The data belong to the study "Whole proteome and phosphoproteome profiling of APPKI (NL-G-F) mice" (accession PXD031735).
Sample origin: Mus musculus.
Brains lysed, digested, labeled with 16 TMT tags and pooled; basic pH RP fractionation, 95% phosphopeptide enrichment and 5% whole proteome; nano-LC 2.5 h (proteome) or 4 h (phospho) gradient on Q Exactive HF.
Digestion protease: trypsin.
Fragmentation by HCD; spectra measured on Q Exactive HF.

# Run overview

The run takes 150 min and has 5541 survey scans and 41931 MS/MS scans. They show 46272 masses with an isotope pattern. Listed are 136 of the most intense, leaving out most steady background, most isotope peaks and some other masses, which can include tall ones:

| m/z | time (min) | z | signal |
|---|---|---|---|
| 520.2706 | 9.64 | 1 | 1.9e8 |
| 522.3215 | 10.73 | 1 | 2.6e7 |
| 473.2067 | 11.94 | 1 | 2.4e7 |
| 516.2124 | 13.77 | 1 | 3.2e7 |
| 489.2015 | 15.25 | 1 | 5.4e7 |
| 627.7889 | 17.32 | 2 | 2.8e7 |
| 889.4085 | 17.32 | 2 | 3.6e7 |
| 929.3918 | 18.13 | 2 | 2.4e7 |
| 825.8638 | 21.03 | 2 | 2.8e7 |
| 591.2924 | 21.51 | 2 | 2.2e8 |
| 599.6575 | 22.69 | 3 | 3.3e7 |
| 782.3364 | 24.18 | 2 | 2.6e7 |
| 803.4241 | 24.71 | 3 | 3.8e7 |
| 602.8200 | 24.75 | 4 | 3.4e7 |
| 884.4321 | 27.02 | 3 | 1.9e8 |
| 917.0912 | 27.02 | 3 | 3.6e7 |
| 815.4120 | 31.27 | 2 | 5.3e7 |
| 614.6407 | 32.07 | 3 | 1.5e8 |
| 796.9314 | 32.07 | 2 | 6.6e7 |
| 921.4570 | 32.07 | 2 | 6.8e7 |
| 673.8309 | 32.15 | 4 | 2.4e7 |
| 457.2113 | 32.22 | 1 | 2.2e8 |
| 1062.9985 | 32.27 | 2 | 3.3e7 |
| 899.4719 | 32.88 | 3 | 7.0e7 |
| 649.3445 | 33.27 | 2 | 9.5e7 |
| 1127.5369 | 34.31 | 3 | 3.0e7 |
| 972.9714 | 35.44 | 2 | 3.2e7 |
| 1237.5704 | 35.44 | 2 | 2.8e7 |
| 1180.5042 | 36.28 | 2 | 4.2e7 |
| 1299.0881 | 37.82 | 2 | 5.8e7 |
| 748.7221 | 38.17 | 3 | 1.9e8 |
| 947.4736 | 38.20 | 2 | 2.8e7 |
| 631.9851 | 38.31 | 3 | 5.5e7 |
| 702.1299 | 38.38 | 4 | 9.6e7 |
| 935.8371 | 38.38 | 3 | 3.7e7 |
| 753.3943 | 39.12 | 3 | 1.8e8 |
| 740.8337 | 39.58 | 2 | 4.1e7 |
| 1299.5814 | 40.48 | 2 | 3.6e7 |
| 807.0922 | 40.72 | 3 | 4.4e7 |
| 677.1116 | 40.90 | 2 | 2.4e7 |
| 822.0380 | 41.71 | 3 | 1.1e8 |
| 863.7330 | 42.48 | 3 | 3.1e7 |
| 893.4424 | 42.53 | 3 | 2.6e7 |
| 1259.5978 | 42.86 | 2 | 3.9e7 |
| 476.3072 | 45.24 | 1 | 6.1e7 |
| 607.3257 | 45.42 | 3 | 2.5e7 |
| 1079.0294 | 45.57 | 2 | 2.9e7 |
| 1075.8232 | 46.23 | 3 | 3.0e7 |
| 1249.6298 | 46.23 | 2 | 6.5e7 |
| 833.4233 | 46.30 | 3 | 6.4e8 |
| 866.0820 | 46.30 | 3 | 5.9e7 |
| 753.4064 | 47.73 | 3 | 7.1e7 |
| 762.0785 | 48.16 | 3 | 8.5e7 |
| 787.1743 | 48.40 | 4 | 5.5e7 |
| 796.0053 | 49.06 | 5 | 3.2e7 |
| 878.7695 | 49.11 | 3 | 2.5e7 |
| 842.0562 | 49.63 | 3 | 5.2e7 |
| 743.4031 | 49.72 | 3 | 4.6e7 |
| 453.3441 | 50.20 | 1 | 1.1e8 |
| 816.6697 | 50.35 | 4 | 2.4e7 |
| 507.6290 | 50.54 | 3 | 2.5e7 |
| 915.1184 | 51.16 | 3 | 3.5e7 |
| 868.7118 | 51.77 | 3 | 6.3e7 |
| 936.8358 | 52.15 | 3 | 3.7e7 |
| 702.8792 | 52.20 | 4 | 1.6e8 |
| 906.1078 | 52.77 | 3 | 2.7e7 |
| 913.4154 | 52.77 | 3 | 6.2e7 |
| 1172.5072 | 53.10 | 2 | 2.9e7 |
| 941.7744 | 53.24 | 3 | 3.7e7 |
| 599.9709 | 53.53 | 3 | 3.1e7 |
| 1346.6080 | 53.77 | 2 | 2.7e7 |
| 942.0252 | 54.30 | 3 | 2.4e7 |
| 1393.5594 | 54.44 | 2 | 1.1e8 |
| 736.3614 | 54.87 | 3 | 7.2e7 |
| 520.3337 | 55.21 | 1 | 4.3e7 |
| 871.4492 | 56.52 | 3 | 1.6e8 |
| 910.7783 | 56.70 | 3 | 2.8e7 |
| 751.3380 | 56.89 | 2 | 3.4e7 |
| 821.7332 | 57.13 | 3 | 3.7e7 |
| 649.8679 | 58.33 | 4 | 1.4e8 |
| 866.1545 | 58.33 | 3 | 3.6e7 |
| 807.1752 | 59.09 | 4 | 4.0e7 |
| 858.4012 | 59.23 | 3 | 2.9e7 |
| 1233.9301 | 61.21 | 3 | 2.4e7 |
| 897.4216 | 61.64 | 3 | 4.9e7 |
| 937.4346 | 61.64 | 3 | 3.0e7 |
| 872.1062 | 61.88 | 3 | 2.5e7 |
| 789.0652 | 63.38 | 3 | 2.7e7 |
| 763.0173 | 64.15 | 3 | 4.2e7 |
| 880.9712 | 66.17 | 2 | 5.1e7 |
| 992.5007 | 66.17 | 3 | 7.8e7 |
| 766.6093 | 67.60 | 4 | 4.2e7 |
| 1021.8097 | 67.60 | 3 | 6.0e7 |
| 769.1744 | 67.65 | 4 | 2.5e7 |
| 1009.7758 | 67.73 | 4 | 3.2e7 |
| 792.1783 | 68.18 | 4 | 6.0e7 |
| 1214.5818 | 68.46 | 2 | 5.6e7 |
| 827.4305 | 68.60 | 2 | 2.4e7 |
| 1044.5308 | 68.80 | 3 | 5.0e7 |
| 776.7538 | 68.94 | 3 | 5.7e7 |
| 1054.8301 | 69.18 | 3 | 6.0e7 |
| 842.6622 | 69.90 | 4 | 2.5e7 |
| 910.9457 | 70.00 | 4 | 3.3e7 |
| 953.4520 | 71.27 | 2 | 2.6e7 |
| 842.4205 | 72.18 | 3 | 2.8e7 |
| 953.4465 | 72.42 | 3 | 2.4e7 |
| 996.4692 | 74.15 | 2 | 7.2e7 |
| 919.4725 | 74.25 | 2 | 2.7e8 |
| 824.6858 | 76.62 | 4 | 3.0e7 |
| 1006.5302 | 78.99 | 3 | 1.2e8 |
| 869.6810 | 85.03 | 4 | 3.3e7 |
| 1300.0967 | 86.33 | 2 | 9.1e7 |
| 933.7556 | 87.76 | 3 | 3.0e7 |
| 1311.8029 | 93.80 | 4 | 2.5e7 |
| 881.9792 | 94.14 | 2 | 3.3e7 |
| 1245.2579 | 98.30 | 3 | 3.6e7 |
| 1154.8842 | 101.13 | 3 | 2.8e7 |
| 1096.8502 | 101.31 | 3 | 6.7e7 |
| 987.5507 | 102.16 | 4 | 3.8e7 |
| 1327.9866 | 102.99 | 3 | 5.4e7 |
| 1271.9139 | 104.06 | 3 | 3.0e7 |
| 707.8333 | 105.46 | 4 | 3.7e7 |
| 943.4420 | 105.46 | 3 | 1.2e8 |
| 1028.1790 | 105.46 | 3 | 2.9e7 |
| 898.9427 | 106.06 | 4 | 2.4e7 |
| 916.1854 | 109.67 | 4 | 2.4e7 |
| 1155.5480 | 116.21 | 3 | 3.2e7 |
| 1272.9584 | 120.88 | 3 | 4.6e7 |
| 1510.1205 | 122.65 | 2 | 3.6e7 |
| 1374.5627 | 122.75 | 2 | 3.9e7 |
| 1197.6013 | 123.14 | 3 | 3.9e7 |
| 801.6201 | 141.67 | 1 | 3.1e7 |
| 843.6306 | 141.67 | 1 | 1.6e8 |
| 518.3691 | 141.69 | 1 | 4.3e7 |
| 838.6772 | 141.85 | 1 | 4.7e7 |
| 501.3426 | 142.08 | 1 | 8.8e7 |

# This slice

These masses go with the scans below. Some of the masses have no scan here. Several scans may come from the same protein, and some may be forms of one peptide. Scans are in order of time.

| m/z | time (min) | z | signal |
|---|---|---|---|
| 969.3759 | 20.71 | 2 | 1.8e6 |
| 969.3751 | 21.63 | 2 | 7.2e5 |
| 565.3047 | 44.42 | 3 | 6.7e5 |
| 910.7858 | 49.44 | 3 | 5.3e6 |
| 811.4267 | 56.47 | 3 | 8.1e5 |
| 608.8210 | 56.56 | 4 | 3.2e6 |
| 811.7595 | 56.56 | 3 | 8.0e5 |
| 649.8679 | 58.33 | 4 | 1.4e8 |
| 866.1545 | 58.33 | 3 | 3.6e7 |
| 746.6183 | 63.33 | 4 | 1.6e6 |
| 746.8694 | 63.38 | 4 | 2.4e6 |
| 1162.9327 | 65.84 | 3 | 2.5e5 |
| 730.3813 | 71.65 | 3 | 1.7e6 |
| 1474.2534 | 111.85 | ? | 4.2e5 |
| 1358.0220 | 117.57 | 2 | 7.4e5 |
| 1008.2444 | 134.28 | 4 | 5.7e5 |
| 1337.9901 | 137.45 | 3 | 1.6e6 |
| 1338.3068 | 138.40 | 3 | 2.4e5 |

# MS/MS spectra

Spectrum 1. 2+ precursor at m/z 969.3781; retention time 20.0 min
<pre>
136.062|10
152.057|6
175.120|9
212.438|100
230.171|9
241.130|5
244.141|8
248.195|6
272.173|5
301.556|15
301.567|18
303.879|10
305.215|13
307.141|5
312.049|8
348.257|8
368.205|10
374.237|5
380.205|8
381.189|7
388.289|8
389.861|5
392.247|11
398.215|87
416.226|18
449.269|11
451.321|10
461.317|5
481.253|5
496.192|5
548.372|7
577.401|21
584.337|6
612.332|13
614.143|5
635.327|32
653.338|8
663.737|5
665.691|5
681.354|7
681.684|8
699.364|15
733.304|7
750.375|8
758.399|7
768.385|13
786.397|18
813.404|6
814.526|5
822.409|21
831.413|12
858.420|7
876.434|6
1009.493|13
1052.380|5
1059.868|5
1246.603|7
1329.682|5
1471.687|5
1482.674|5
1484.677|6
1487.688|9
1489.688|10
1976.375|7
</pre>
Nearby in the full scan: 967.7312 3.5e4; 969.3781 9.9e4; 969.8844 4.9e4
Best candidate: (+304.21)-SGYSSPGS(+79.97)PGT(+79.97)PGS(+79.97)R
Match confidence: confident
Fragment matches: y4-H3PO4 = 398.22, b5 = 786.40, b4 = 699.36, b3 = 612.33, b8-H3PO4 = 1009.49, b5-H2O = 768.39, tag ion = 305.22, b1 = 392.25, b2 = 449.27, y1 = 175.12, y2-H3PO4 = 244.14, y7-H3PO4 = 733.30, b4-H2O = 681.35, a5 = 758.40, a3 = 584.34, y4 = 496.19

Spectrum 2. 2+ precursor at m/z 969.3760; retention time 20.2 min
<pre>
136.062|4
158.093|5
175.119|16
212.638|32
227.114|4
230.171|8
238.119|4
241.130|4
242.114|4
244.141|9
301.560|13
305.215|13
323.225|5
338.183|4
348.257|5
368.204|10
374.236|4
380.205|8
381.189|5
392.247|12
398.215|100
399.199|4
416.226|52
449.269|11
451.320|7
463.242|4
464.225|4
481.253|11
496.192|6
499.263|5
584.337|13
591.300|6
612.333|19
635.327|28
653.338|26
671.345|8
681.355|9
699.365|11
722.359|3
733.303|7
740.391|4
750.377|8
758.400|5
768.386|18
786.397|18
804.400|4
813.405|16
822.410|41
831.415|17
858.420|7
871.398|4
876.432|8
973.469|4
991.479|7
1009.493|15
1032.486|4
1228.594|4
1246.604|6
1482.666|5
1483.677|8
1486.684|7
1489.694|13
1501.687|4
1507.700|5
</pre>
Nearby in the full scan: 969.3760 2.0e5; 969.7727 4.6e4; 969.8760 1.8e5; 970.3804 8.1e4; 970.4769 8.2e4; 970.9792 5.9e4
The same precursor as scan 1 and at about the same time. The peaks in common include that scan's b1, b2, b3, b4, b5, y1 and y4.
Best candidate: (+304.21)-SGYSSPGS(+79.97)PGT(+79.97)PGS(+79.97)R
Match confidence: likely
Runners-up: (+304.21)-SGYSS(+79.97)PGS(+79.97)PGT(+79.97)PGSR [unlikely]; (+304.21)-SGYSS(+79.97)PGS(+79.97)PGTPGS(+79.97)R [unlikely]
Same sequence; the site is what is uncertain.
Fragment matches (top candidate): y4-H3PO4 = 398.22, b3 = 612.33, b5 = 786.40, b5-H2O = 768.39, y1 = 175.12, b8-H3PO4 = 1009.49, a3 = 584.34, tag ion = 305.22, b1 = 392.25, b4 = 699.37, b2 = 449.27, b4-H2O = 681.36, y2-H3PO4 = 244.14, y7-H3PO4 = 733.30, y4 = 496.19, a5 = 758.40, y1-NH3 = 158.09, int(SPG) = 242.11

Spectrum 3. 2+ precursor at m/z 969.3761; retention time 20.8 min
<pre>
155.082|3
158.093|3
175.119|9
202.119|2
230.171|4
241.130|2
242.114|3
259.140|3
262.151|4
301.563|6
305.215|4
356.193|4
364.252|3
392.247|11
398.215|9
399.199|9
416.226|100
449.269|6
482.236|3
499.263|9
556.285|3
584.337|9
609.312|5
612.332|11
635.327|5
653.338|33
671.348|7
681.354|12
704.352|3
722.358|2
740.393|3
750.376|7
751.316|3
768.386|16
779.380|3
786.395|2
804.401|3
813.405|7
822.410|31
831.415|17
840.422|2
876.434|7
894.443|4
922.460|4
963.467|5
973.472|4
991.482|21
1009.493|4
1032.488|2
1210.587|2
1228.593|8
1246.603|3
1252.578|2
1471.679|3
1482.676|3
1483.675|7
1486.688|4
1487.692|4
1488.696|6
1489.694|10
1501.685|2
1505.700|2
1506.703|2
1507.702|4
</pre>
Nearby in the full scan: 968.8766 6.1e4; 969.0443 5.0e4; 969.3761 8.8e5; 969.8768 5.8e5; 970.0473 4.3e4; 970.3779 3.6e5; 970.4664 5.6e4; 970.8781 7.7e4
Best candidate: (+304.21)-SGYSS(+79.97)PGS(+79.97)PGT(+79.97)PGSR
Match confidence: possible
Runners-up: (+304.21)-SGYS(+79.97)SPGS(+79.97)PGT(+79.97)PGSR [unlikely]
Same sequence; the site is what is uncertain.
Fragment matches (top candidate): y4 = 416.23, y7-H3PO4 = 653.34, b5-H3PO4 = 768.39, b4-H2O = 681.35, b3 = 612.33, b1 = 392.25, y4-NH3 = 399.20, y4-H2O = 398.22, y1 = 175.12, a3 = 584.34, y5-H3PO4 = 499.26, b2 = 449.27, tag ion = 305.22, b7-H3PO4 = 922.46, y2 = 262.15, int(PG) = 155.08, int(PGS) = 242.11, a1 = 364.25, y6-H3PO4 = 556.29, y1-NH3 = 158.09, y7 = 751.32

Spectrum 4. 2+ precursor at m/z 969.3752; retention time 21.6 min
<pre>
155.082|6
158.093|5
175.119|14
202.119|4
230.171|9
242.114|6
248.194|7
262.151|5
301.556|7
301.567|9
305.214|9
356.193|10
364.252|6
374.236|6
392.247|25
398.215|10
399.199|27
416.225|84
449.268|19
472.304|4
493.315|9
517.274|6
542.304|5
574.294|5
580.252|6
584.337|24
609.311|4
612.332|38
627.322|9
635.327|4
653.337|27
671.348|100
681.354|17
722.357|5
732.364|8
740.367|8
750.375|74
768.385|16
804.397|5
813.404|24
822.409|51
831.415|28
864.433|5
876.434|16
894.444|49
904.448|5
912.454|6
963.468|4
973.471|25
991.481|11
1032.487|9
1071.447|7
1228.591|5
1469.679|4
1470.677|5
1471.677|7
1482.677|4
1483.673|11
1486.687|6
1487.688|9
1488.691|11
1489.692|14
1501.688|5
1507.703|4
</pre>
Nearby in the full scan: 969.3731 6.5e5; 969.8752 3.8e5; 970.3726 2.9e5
The same precursor as scan 1, but 2 min later. A modification may sit on another residue here, which would move the fragments between the two sites. Shared peaks include that scan's b1, b2, b3 and y1.
Best candidate: (+304.21)-SGYS(+79.97)S(+79.97)PGS(+79.97)PGTPGSR
Match confidence: confident
Fragment matches: y7 = 671.35, y4 = 416.23, y10-H3PO4 = 894.44, b3 = 612.33, y7-H2O = 653.34, y4-NH3 = 399.20, b1 = 392.25, a3 = 584.34, b2 = 449.27, b4-H3PO4 = 681.35, y1 = 175.12, y4-H2O = 398.22, tag ion = 305.21, y8-H3PO4 = 740.37, int(PG) = 155.08, int(PGS) = 242.11, y5 = 517.27, a1 = 364.25, y1-NH3 = 158.09, y2 = 262.15, y6 = 574.29

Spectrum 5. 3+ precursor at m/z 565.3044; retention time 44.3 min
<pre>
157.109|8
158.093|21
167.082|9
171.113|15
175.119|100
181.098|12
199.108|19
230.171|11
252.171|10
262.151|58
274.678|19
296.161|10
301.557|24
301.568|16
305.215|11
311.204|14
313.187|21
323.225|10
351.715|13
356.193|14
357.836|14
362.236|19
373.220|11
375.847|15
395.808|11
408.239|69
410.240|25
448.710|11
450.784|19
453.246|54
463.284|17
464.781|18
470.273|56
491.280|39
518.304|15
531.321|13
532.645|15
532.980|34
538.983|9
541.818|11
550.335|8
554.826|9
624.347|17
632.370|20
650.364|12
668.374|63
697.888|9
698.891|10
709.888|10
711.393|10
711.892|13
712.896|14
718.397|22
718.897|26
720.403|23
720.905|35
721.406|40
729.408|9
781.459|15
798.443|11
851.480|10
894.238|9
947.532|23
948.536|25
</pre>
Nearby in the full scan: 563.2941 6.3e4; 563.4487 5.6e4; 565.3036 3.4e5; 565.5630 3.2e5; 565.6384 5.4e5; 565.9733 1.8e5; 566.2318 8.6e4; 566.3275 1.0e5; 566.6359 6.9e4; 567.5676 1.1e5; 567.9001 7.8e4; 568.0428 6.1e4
Best candidate: (+304.21)-SRTPS(+79.97)LPTPPTR
Match confidence: confident
Fragment matches: y1 = 175.12, b5-H3PO4^2+ = 408.24, y6 = 668.37, y4 = 470.27, y4-NH3 = 453.25, y9-H3PO4 isotope = 948.54, y9-H3PO4 = 947.53, y1-NH3 = 158.09, b3-NH3 = 632.37, b2^2+ = 274.68, int(TP) = 199.11, b6-H3PO4^2+ = 464.78, int(TP-CO) = 171.11, y7 = 781.46, p-H3PO4^3+ = 532.65, y3-NH3 = 356.19, b2-NH3 = 531.32, int(TP-H2O) = 181.10, y6-H2O = 650.36, b5-NH3^2+ = 448.71, tag ion = 305.22, y3 = 373.22, int(PTP) = 296.16, y1-H2O = 157.11

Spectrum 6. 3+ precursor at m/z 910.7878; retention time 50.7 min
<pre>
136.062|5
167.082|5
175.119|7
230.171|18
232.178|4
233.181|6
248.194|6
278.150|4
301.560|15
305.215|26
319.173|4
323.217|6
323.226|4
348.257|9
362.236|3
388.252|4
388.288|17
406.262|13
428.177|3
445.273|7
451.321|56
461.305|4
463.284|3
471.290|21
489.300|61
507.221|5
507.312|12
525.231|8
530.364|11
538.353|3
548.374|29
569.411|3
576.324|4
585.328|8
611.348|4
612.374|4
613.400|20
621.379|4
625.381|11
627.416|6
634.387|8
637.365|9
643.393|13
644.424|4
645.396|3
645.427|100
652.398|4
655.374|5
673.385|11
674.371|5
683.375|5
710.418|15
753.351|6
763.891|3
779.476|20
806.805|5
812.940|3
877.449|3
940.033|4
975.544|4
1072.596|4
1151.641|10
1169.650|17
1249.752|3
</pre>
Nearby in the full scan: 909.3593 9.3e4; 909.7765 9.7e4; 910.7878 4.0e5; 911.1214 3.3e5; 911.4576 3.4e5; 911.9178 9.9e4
Best candidate: (+304.21)-TT(+79.97)PS(+79.97)PK(+304.21)T(+79.97)PPGSGEPPK(+304.21)
Match confidence: likely
Fragment matches: y3 = 645.43, b2-H3PO4 = 489.30, y1 = 451.32, y2 = 548.37, tag ion = 305.22, y9 = 1169.65, b1 = 406.26, y2-H2O = 530.36, y9-H2O = 1151.64, int(PPGSGE) = 525.23, y9^2+ = 585.33, y3-H2O = 627.42, y3^2+ = 323.22, b4-H3PO4 = 753.35, y8 = 1072.60, y9-H2O^2+ = 576.32, y7 = 975.54, int(PGSGE) = 428.18

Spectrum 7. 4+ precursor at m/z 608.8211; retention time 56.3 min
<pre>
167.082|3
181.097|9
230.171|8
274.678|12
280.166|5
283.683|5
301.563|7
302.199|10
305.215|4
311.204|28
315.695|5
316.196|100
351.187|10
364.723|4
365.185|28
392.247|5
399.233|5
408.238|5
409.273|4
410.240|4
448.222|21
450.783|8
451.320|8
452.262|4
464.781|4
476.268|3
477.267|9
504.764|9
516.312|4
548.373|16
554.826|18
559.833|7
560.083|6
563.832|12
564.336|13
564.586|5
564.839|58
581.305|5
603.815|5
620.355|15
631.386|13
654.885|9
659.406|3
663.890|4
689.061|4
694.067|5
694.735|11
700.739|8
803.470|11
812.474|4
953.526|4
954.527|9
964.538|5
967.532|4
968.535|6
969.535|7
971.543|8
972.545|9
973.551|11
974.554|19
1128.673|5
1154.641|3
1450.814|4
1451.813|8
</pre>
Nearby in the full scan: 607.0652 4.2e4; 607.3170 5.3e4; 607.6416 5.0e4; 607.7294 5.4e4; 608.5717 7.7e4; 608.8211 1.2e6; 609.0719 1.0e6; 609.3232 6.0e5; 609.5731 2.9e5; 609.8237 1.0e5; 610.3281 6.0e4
Best candidate: (+304.21)-SRT(+79.97)PSLPT(+79.97)PPTREPK(+304.21)
Match confidence: possible
Runners-up: (+304.21)-SRT(+79.97)PS(+79.97)LPTPPTREPK(+304.21) [possible]
Same sequence; the site is what is uncertain.
Fragment matches (top candidate): b3-H3PO4^2+ = 316.20, y7^2+ = 564.84, b3^2+ = 365.19, b5-H2O^2+ = 448.22, y2 = 548.37, b3-H3PO4 = 631.39, b2^2+ = 274.68, y12-H3PO4^2+ = 803.47, y9-H3PO4^2+ = 654.89, b6-H2O^2+ = 504.76, y1 = 451.32, b5-H3PO4^2+ = 408.24, b1 = 392.25, b8-H3PO4^2+ = 603.82, y7 = 1128.67, int(PPTRE) = 581.31, tag ion = 305.22, y6^2+ = 516.31, b6-H3PO4^2+ = 464.78, b4-H3PO4^2+ = 364.72, int(PPTR) = 452.26, y3-H2O = 659.41

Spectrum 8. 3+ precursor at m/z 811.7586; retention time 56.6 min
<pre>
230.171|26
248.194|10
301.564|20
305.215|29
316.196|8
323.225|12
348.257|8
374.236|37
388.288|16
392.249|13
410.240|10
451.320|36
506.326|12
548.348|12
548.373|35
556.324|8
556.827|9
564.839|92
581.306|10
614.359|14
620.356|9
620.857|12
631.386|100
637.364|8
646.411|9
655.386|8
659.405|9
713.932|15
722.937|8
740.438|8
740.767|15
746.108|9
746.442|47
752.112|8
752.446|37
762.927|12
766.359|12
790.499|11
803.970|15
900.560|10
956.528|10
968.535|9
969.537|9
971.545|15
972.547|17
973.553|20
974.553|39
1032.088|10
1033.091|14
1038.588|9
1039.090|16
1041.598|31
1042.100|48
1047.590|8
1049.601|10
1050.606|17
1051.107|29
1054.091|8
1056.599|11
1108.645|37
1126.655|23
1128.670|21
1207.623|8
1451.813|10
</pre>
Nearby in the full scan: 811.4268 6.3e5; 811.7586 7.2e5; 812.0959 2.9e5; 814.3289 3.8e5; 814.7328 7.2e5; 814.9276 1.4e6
Best candidate: (+304.21)-SRT(+79.97)PSLPT(+79.97)PPTREPK(+304.21) via the M+1 peak
Match confidence: possible
Runners-up: (+304.21)-SRT(+79.97)PS(+79.97)LPTPPTREPK(+304.21) via the M+1 peak [unlikely]
Same sequence; the site is what is uncertain.
Fragment matches (top candidate): b3-H3PO4 = 631.39, y7^2+ = 564.84, y1 = 451.32, y2 = 548.37, tag ion = 305.22, y7 = 1128.67, b1 = 392.25, b2 = 548.35, int(PPTRE) = 581.31, y7-NH3^2+ isotope = 556.83, y3-H2O = 659.41, b3-H3PO4^2+ = 316.20, y7-NH3^2+ = 556.32

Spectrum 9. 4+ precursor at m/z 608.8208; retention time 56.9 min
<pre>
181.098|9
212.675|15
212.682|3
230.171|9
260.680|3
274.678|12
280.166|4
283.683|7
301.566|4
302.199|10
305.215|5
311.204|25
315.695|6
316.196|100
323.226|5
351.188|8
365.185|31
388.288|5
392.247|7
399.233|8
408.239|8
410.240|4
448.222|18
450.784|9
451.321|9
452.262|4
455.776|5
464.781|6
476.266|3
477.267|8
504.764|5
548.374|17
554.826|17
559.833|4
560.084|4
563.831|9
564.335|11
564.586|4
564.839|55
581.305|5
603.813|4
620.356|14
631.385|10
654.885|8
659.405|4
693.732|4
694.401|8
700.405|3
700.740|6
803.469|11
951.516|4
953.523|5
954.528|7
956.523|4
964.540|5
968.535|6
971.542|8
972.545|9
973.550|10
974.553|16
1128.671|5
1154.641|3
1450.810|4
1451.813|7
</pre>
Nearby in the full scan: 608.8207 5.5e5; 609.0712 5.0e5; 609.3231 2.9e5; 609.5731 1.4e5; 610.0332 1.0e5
Best candidate: (+304.21)-SRT(+79.97)PSLPT(+79.97)PPTREPK(+304.21)
Match confidence: probable
Runners-up: (+304.21)-SRT(+79.97)PS(+79.97)LPTPPTREPK(+304.21) [unlikely]
Same sequence; the site is what is uncertain.
Fragment matches (top candidate): b3-H3PO4^2+ = 316.20, y7^2+ = 564.84, b3^2+ = 365.19, b5-H2O^2+ = 448.22, y2 = 548.37, b2^2+ = 274.68, y12-H3PO4^2+ = 803.47, b3-H3PO4 = 631.39, y1 = 451.32, b5-H3PO4^2+ = 408.24, y9-H3PO4^2+ = 654.89, b1 = 392.25, b6-H3PO4^2+ = 464.78, b6-H2O^2+ = 504.76, tag ion = 305.22, int(PPTRE) = 581.31, y7 = 1128.67, b8-H3PO4^2+ = 603.81, y3-H2O = 659.41, int(PPTR) = 452.26

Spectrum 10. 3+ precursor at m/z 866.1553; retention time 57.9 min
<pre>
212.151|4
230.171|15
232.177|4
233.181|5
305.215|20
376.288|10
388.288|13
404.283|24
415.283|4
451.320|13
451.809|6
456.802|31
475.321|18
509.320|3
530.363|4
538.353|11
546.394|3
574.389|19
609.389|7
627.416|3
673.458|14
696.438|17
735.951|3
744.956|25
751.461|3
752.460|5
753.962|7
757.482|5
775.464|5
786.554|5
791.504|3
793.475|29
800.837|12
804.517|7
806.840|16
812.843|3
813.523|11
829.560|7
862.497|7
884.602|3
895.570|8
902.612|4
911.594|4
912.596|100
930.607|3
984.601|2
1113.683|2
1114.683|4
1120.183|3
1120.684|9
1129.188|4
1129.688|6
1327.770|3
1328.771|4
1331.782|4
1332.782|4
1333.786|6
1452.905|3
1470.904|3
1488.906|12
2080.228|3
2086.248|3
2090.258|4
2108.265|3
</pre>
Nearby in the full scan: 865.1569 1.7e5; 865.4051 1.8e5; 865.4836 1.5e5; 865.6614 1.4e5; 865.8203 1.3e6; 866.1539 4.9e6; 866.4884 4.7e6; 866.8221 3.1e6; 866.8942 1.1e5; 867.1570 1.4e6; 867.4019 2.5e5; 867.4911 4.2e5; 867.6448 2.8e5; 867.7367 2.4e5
Best candidate: (+304.21)-VAVVRT(+79.97)PPK(+304.21)S(+79.97)PSASK(+304.21)
Match confidence: probable
Fragment matches: b6-H3PO4 = 912.60, b6-H3PO4^2+ = 456.80, y5 = 793.48, y9-H3PO4^2+ = 744.96, b1 = 404.28, tag ion = 305.22, b3 = 574.39, b2 = 475.32, b4 = 673.46, y1 = 451.32, y9-H3PO4 = 1488.91, y2 = 538.35, a1 = 376.29, y3 = 609.39, y6-H3PO4 = 862.50, b5 = 829.56, y5-H2O = 775.46, b5^2+ = 415.28, int(PK(+304.21)) = 530.36, int(PPK(+304.21)) = 627.42, a3 = 546.39

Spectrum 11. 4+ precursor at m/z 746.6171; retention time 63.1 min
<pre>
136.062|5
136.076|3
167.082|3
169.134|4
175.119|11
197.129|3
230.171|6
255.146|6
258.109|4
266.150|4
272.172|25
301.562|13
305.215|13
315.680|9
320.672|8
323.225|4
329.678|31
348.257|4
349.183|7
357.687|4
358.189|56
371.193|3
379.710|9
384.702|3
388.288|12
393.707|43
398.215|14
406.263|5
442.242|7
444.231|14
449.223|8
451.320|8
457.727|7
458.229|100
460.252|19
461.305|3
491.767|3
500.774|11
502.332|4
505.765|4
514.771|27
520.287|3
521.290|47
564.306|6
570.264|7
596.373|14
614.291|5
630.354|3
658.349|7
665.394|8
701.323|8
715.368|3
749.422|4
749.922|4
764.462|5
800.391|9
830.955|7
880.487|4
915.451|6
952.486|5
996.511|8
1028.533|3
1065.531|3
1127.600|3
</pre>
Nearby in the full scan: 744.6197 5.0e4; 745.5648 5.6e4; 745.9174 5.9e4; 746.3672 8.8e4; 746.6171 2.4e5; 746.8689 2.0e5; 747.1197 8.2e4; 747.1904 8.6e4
Best candidate: (+304.21)-TDHGAEIVYK(+304.21)S(+79.97)PVVSGDTS(+79.97)PR
Match confidence: possible
Runners-up: (+304.21)-TDHGAEIVYK(+304.21)S(+79.97)PVVS(+79.97)GDTSPR [possible]; (+304.21)-TDHGAEIVYK(+304.21)S(+79.97)PVVSGDT(+79.97)SPR [unlikely]; (+304.21)-TDHGAEIVY(+79.97)K(+304.21)SPVVSGDTS(+79.97)PR [unlikely]
Same sequence; the site is what is uncertain.
Fragment matches (top candidate): b6^2+ = 458.23, b4^2+ = 358.19, b2 = 521.29, b5^2+ = 393.71, b3^2+ = 329.68, b7^2+ = 514.77, y2 = 272.17, int(YK(+304.21)) = 596.37, tag ion = 305.22, y1 = 175.12, y8-H3PO4 = 800.39, y10-H3PO4 = 996.51, y7-H3PO4 = 701.32, b6-H2O^2+ = 449.22, b3-H2O^2+ = 320.67, b3 = 658.35, y4-H3PO4 = 442.24, b4-H2O^2+ = 349.18, b8^2+ = 564.31, b6 = 915.45, y2-NH3 = 255.15, b1 = 406.26, y6-H3PO4 = 614.29, b7-H2O^2+ = 505.77, int(GAE) = 258.11, int(PV-CO) = 169.13, imm(Y) = 136.08, b5-H2O^2+ = 384.70, b7 = 1028.53, b4 = 715.37, int(PV) = 197.13, a3 = 630.35, int(GAEI) = 371.19, b8 = 1127.60

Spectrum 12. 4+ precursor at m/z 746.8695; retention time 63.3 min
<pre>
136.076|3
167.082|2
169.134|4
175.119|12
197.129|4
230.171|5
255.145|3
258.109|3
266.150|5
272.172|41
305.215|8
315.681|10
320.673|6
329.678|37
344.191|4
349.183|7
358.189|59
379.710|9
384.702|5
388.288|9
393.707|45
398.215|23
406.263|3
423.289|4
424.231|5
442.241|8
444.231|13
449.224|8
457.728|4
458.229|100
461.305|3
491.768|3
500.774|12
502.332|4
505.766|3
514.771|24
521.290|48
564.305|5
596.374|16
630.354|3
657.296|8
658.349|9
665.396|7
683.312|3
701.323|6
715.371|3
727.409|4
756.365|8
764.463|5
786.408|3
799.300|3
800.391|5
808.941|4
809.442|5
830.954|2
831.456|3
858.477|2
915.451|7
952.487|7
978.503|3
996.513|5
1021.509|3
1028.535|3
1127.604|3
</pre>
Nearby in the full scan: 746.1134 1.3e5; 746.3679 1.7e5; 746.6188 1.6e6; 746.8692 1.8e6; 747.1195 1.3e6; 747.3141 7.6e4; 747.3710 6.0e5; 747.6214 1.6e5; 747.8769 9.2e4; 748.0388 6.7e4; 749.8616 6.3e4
Best candidate: (+304.21)-TDHGAEIVYK(+304.21)S(+79.97)PVVSGDTS(+79.97)PR via the M+1 peak
Match confidence: likely
Runners-up: (+304.21)-TDHGAEIVY(+79.97)K(+304.21)SPVVSGDTS(+79.97)PR via the M+1 peak [unlikely]; (+304.21)-TDHGAEIVYK(+304.21)S(+79.97)PVVSGDT(+79.97)SPR via the M+1 peak [unlikely]
Same sequence; the site is what is uncertain.
Fragment matches (top candidate): b6^2+ = 458.23, b4^2+ = 358.19, b2 = 521.29, b5^2+ = 393.71, y2 = 272.17, b3^2+ = 329.68, b7^2+ = 514.77, int(YK(+304.21)) = 596.37, y1 = 175.12, b3 = 658.35, b6-H2O^2+ = 449.22, tag ion = 305.22, y4-H3PO4 = 442.24, b4-H2O^2+ = 349.18, b6 = 915.45, y7-H3PO4 = 701.32, b3-H2O^2+ = 320.67, b8^2+ = 564.31, y8-H3PO4 = 800.39, y10-H3PO4 = 996.51, b5-H2O^2+ = 384.70, int(PV) = 197.13, int(PV-CO) = 169.13, b7 = 1028.54, b4 = 715.37, y2-NH3 = 255.15, b5 = 786.41, b7-H2O^2+ = 505.77, int(GAE) = 258.11, b1 = 406.26, b8 = 1127.60, a3 = 630.35, imm(Y) = 136.08, y7 = 799.30

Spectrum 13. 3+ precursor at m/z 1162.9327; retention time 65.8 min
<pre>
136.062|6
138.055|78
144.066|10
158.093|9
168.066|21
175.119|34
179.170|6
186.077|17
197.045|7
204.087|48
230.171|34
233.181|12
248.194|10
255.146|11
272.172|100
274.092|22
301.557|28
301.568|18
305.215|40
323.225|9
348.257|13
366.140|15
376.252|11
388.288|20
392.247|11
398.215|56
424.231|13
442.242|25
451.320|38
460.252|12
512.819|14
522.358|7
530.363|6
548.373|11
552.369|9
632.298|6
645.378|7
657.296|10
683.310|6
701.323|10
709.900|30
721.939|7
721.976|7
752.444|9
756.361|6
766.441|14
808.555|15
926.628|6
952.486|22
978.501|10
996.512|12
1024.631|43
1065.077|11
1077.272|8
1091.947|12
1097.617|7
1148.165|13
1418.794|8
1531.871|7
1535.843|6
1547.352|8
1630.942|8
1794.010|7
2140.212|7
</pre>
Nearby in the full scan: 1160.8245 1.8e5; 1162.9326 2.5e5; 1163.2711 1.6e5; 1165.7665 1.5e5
Best candidate: (+304.21)-AK(+304.21)TDHGAEIVYK(+304.21)S(+79.97)PVVS(+79.97)GDTSPR
Match confidence: probable
Runners-up: (+304.21)-AK(+304.21)TDHGAEIVYK(+304.21)S(+79.97)PVVSGDTS(+79.97)PR [unlikely]
Same sequence; the site is what is uncertain.
Fragment matches (top candidate): y2 = 272.17, b4 = 1024.63, tag ion = 305.22, y1 = 175.12, b8^2+ = 709.90, y4-H2O = 442.24, b2 = 808.56, int(VVS(+79.97)) = 366.14, b4^2+ = 512.82, b9^2+ = 766.44, b13-H3PO4^2+ = 1148.17, a1 = 348.26, y10-H3PO4 = 996.51, y4 = 460.25, y2-NH3 = 255.15, b1 = 376.25, y7-H3PO4 = 701.32, y1-NH3 = 158.09, b8 = 1418.79, b10 = 1630.94, b7^2+ = 645.38, b9 = 1531.87, b11 = 1794.01, y6 = 632.30

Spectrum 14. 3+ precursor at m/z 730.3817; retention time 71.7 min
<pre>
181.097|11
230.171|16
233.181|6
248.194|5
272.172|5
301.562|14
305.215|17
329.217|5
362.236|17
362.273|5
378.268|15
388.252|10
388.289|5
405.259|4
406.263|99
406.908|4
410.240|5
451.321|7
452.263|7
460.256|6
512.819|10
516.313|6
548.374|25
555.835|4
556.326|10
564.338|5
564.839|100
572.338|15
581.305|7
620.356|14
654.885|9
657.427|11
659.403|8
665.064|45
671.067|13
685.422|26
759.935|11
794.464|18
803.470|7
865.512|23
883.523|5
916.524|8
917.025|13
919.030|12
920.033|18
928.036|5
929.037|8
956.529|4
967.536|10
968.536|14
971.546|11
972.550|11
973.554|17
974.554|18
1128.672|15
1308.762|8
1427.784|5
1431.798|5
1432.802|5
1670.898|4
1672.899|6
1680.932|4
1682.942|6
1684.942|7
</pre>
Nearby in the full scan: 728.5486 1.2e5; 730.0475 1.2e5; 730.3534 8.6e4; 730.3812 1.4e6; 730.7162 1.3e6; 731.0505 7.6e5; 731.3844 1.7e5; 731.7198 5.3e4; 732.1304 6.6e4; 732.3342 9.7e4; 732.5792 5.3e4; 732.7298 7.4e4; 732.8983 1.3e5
Relative to scan 9, the neutral mass is about 243.13 Da lighter. Shared peaks include scan 9's y1, y2, y7 and y7^2+.
Best candidate: (+304.21)-TPS(+79.97)LPT(+79.97)PPTREPK(+304.21)
Match confidence: probable
Runners-up: (+304.21)-T(+79.97)PSLPT(+79.97)PPTREPK(+304.21) [unlikely]
Same sequence; the site is what is uncertain.
Fragment matches (top candidate): y7^2+ = 564.84, b1 = 406.26, b4-H3PO4 = 685.42, y2 = 548.37, tag ion = 305.22, b3-H3PO4 = 572.34, y7 = 1128.67, a1 = 378.27, y7-NH3^2+ = 556.33, y9-H3PO4^2+ = 654.89, y9-H3PO4 = 1308.76, y3-H2O = 659.40, int(PPTR) = 452.26, y1 = 451.32, int(PPTRE) = 581.31, y6^2+ = 516.31, y7-H2O^2+ = 555.84

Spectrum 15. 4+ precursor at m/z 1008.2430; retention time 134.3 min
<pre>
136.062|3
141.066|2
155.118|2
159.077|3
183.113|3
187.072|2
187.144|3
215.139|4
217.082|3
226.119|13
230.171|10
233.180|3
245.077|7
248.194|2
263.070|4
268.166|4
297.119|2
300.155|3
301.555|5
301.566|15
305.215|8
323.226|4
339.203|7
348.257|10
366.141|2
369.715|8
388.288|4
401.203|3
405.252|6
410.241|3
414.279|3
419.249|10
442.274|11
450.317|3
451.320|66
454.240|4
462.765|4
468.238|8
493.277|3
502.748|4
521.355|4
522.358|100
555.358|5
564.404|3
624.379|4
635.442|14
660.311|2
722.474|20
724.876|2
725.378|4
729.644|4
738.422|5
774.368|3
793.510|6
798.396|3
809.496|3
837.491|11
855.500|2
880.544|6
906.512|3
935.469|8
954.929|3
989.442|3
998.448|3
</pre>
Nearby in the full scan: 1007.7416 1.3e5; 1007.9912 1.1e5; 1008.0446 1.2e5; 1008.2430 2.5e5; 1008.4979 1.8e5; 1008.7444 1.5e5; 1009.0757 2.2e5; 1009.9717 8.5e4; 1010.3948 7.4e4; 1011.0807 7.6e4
Best candidate: (+304.21)-HLS(+79.97)NVSSTGSIDM(+15.99)VDS(+79.97)PQLATLADEVSASLAK(+304.21) via the M+2 peak
Match confidence: possible
Runners-up: (+304.21)-HLS(+79.97)NVSSTGS(+79.97)IDM(+15.99)VDSPQLATLADEVSASLAK(+304.21) via the M+2 peak [unlikely]; (+304.21)-HLS(+79.97)NVSS(+79.97)TGSIDM(+15.99)VDSPQLATLADEVSASLAK(+304.21) via the M+2 peak [unlikely]; (+304.21)-HLS(+79.97)NVS(+79.97)STGSIDM(+15.99)VDSPQLATLADEVSASLAK(+304.21) via the M+2 peak [unlikely]
Same sequence; the site is what is uncertain.
Fragment matches (top candidate): y2 = 522.36, y1 = 451.32, y4 = 722.47, y3 = 635.44, int(PQ) = 226.12, b1 = 442.27, b5-H3PO4 = 837.49, b5-H3PO4^2+ = 419.25, b4-H3PO4^2+ = 369.72, b5 = 935.47, tag ion = 305.22, b5^2+ = 468.24, int(DE) = 245.08, int(PQL) = 339.20, y6 = 880.54, y5 = 793.51, b4-H3PO4 = 738.42, b2 = 555.36, b3-H3PO4 = 624.38, int(TL) = 215.14, b6-H3PO4^2+ = 462.77, int(DM(+15.99)) = 263.07, b6-H2O^2+ = 502.75, a1 = 414.28, int(TG) = 159.08, int(LAD) = 300.16, int(PQLA) = 410.24, int(TLAD) = 401.20, int(TL-CO) = 187.14, int(DE-CO) = 217.08, int(TG-H2O) = 141.07, int(AD) = 187.07

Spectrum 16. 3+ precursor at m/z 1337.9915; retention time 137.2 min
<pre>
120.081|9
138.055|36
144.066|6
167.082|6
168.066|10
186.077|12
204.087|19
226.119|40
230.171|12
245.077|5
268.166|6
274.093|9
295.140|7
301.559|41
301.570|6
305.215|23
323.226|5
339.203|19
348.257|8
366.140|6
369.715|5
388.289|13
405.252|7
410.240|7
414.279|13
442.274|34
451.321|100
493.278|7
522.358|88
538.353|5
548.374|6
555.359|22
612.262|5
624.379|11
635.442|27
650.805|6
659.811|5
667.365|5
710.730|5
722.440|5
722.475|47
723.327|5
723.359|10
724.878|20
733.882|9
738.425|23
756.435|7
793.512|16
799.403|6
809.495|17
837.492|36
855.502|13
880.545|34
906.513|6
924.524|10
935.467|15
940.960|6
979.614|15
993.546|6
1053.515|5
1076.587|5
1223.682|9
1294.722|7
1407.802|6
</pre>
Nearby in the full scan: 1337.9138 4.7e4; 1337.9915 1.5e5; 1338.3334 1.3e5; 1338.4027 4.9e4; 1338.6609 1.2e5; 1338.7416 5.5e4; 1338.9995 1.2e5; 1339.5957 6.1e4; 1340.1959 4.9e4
Best candidate: (+304.21)-HLS(+79.97)NVSSTGSIDMVDS(+79.97)PQLATLADEVSASLAK(+304.21)
Match confidence: unlikely
Runners-up: (+304.21)-HLSNVS(+79.97)STGSIDMVDS(+79.97)PQLATLADEVSASLAK(+304.21) [unlikely]; (+304.21)-HLSNVSS(+79.97)TGSIDMVDS(+79.97)PQLATLADEVSASLAK(+304.21) [unlikely]; (+304.21)-HLS(+79.97)NVSSTGS(+79.97)IDMVDSPQLATLADEVSASLAK(+304.21) [unlikely]
Same sequence; the site is what is uncertain.
Fragment matches (top candidate): y1 = 451.32, y2 = 522.36, y4 = 722.48, int(PQ) = 226.12, b5-H3PO4 = 837.49, b1 = 442.27, y6 = 880.55, y3 = 635.44, tag ion = 305.22, b4-H3PO4 = 738.43, b2 = 555.36, int(PQL) = 339.20, y5 = 793.51, b5 = 935.47, y7 = 979.61, a1 = 414.28, b3-H3PO4 = 624.38, b6-H3PO4 = 924.52, y9 = 1223.68, int(PQLA) = 410.24, y10 = 1294.72, y11 = 1407.80, b4-H3PO4^2+ = 369.72, int(DE) = 245.08

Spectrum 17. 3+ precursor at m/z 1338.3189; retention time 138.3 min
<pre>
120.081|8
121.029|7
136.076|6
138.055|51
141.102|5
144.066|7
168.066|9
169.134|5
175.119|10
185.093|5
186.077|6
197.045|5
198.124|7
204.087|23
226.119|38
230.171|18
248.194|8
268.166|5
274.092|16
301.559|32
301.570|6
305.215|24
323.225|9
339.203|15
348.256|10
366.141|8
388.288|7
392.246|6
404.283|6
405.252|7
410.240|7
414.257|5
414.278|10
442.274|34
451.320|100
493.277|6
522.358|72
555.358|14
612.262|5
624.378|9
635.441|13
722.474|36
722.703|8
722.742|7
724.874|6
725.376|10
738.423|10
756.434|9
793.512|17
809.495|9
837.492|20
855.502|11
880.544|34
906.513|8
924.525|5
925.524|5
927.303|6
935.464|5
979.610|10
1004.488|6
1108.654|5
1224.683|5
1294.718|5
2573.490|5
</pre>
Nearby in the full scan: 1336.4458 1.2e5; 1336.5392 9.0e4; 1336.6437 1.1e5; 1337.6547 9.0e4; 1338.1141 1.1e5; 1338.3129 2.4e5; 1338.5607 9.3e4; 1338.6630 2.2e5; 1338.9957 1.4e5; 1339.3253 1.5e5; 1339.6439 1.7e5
Best candidate: (+304.21)-HLSNVS(+79.97)STGSIDMVDS(+79.97)PQLATLADEVSASLAK(+304.21) via the M+1 peak
Match confidence: unlikely
Runners-up: (+304.21)-HLSNVS(+79.97)S(+79.97)TGSIDMVDSPQLATLADEVSASLAK(+304.21) via the M+1 peak [unlikely]; (+304.21)-HLS(+79.97)NVSSTGSIDMVDS(+79.97)PQLATLADEVSASLAK(+304.21) via the M+1 peak [unlikely]; (+304.21)-HLSNVSS(+79.97)TGSIDMVDS(+79.97)PQLATLADEVSASLAK(+304.21) via the M+1 peak [unlikely]
Same sequence; the site is what is uncertain.
Fragment matches (top candidate): y1 = 451.32, y2 = 522.36, int(PQ) = 226.12, y4 = 722.47, y6 = 880.54, b1 = 442.27, tag ion = 305.22, b5-H2O = 837.49, y5 = 793.51, int(PQL) = 339.20, b2 = 555.36, y3 = 635.44, b5 = 855.50, b4-H2O = 738.42, a1 = 414.28, y7 = 979.61, b4 = 756.43, b3-H2O = 624.38, int(PQLA) = 410.24, int(PQ-CO) = 198.12, b6-H2O = 1004.49, y10 = 1294.72, y8 = 1108.65, b6-H3PO4 isotope = 925.52, b6-H3PO4 = 924.53

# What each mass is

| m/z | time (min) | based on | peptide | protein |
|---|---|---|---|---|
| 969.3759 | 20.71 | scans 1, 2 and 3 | (+304.21)-SGYSSPGS(+79.97)PGT(+79.97)PGS(+79.97)R | Mapt |
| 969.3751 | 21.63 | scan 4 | (+304.21)-SGYS(+79.97)S(+79.97)PGS(+79.97)PGTPGSR | Mapt |
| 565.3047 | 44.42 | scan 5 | (+304.21)-SRTPS(+79.97)LPTPPTR | Mapt |
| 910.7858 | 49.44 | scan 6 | (+304.21)-TT(+79.97)PS(+79.97)PK(+304.21)T(+79.97)PPGSGEPPK(+304.21) (uncertain) | Mapt, if the peptide is right |
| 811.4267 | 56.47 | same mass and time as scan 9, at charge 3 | (+304.21)-SRT(+79.97)PSLPT(+79.97)PPTREPK(+304.21) (site uncertain) | Mapt |
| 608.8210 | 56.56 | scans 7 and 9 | (+304.21)-SRT(+79.97)PSLPT(+79.97)PPTREPK(+304.21) (site uncertain) | Mapt |
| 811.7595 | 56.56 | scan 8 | (+304.21)-SRT(+79.97)PSLPT(+79.97)PPTREPK(+304.21) via the M+1 peak (only a guess) | Mapt, if the peptide is right |
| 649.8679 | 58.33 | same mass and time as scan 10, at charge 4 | (+304.21)-VAVVRT(+79.97)PPK(+304.21)S(+79.97)PSASK(+304.21) | Mapt |
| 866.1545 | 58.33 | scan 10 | (+304.21)-VAVVRT(+79.97)PPK(+304.21)S(+79.97)PSASK(+304.21) | Mapt |
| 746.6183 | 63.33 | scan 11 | (+304.21)-TDHGAEIVYK(+304.21)S(+79.97)PVVSGDTS(+79.97)PR (site uncertain) | Mapt |
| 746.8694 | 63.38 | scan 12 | (+304.21)-TDHGAEIVYK(+304.21)S(+79.97)PVVSGDTS(+79.97)PR via the M+1 peak (site uncertain) | Mapt |
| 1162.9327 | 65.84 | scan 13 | (+304.21)-AK(+304.21)TDHGAEIVYK(+304.21)S(+79.97)PVVS(+79.97)GDTSPR (site uncertain) | Mapt |
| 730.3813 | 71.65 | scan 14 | (+304.21)-TPS(+79.97)LPT(+79.97)PPTREPK(+304.21) (site uncertain) | Mapt |
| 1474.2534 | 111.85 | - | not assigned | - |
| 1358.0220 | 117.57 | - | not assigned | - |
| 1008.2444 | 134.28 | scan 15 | (+304.21)-HLS(+79.97)NVSSTGSIDM(+15.99)VDS(+79.97)PQLATLADEVSASLAK(+304.21) via the M+2 peak (only a guess) | Mapt, if the peptide is right |
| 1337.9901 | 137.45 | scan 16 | (+304.21)-HLS(+79.97)NVSSTGSIDMVDS(+79.97)PQLATLADEVSASLAK(+304.21) (only a guess) | Mapt, if the peptide is right |
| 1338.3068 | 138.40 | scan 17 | (+304.21)-HLSNVS(+79.97)STGSIDMVDS(+79.97)PQLATLADEVSASLAK(+304.21) via the M+1 peak (only a guess) | Mapt, if the peptide is right |

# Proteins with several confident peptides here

- Scans 1, 2, 3, 4, 5, 7, 9, 10, 11, 12, 13 and 14: 7 peptides of Microtubule-associated protein tau (Mapt, P10637). These scans cover residues 487-516, 518-532 and 676-698 of its 733 residues. Scans 6, 8, 15, 16 and 17 may belong here too.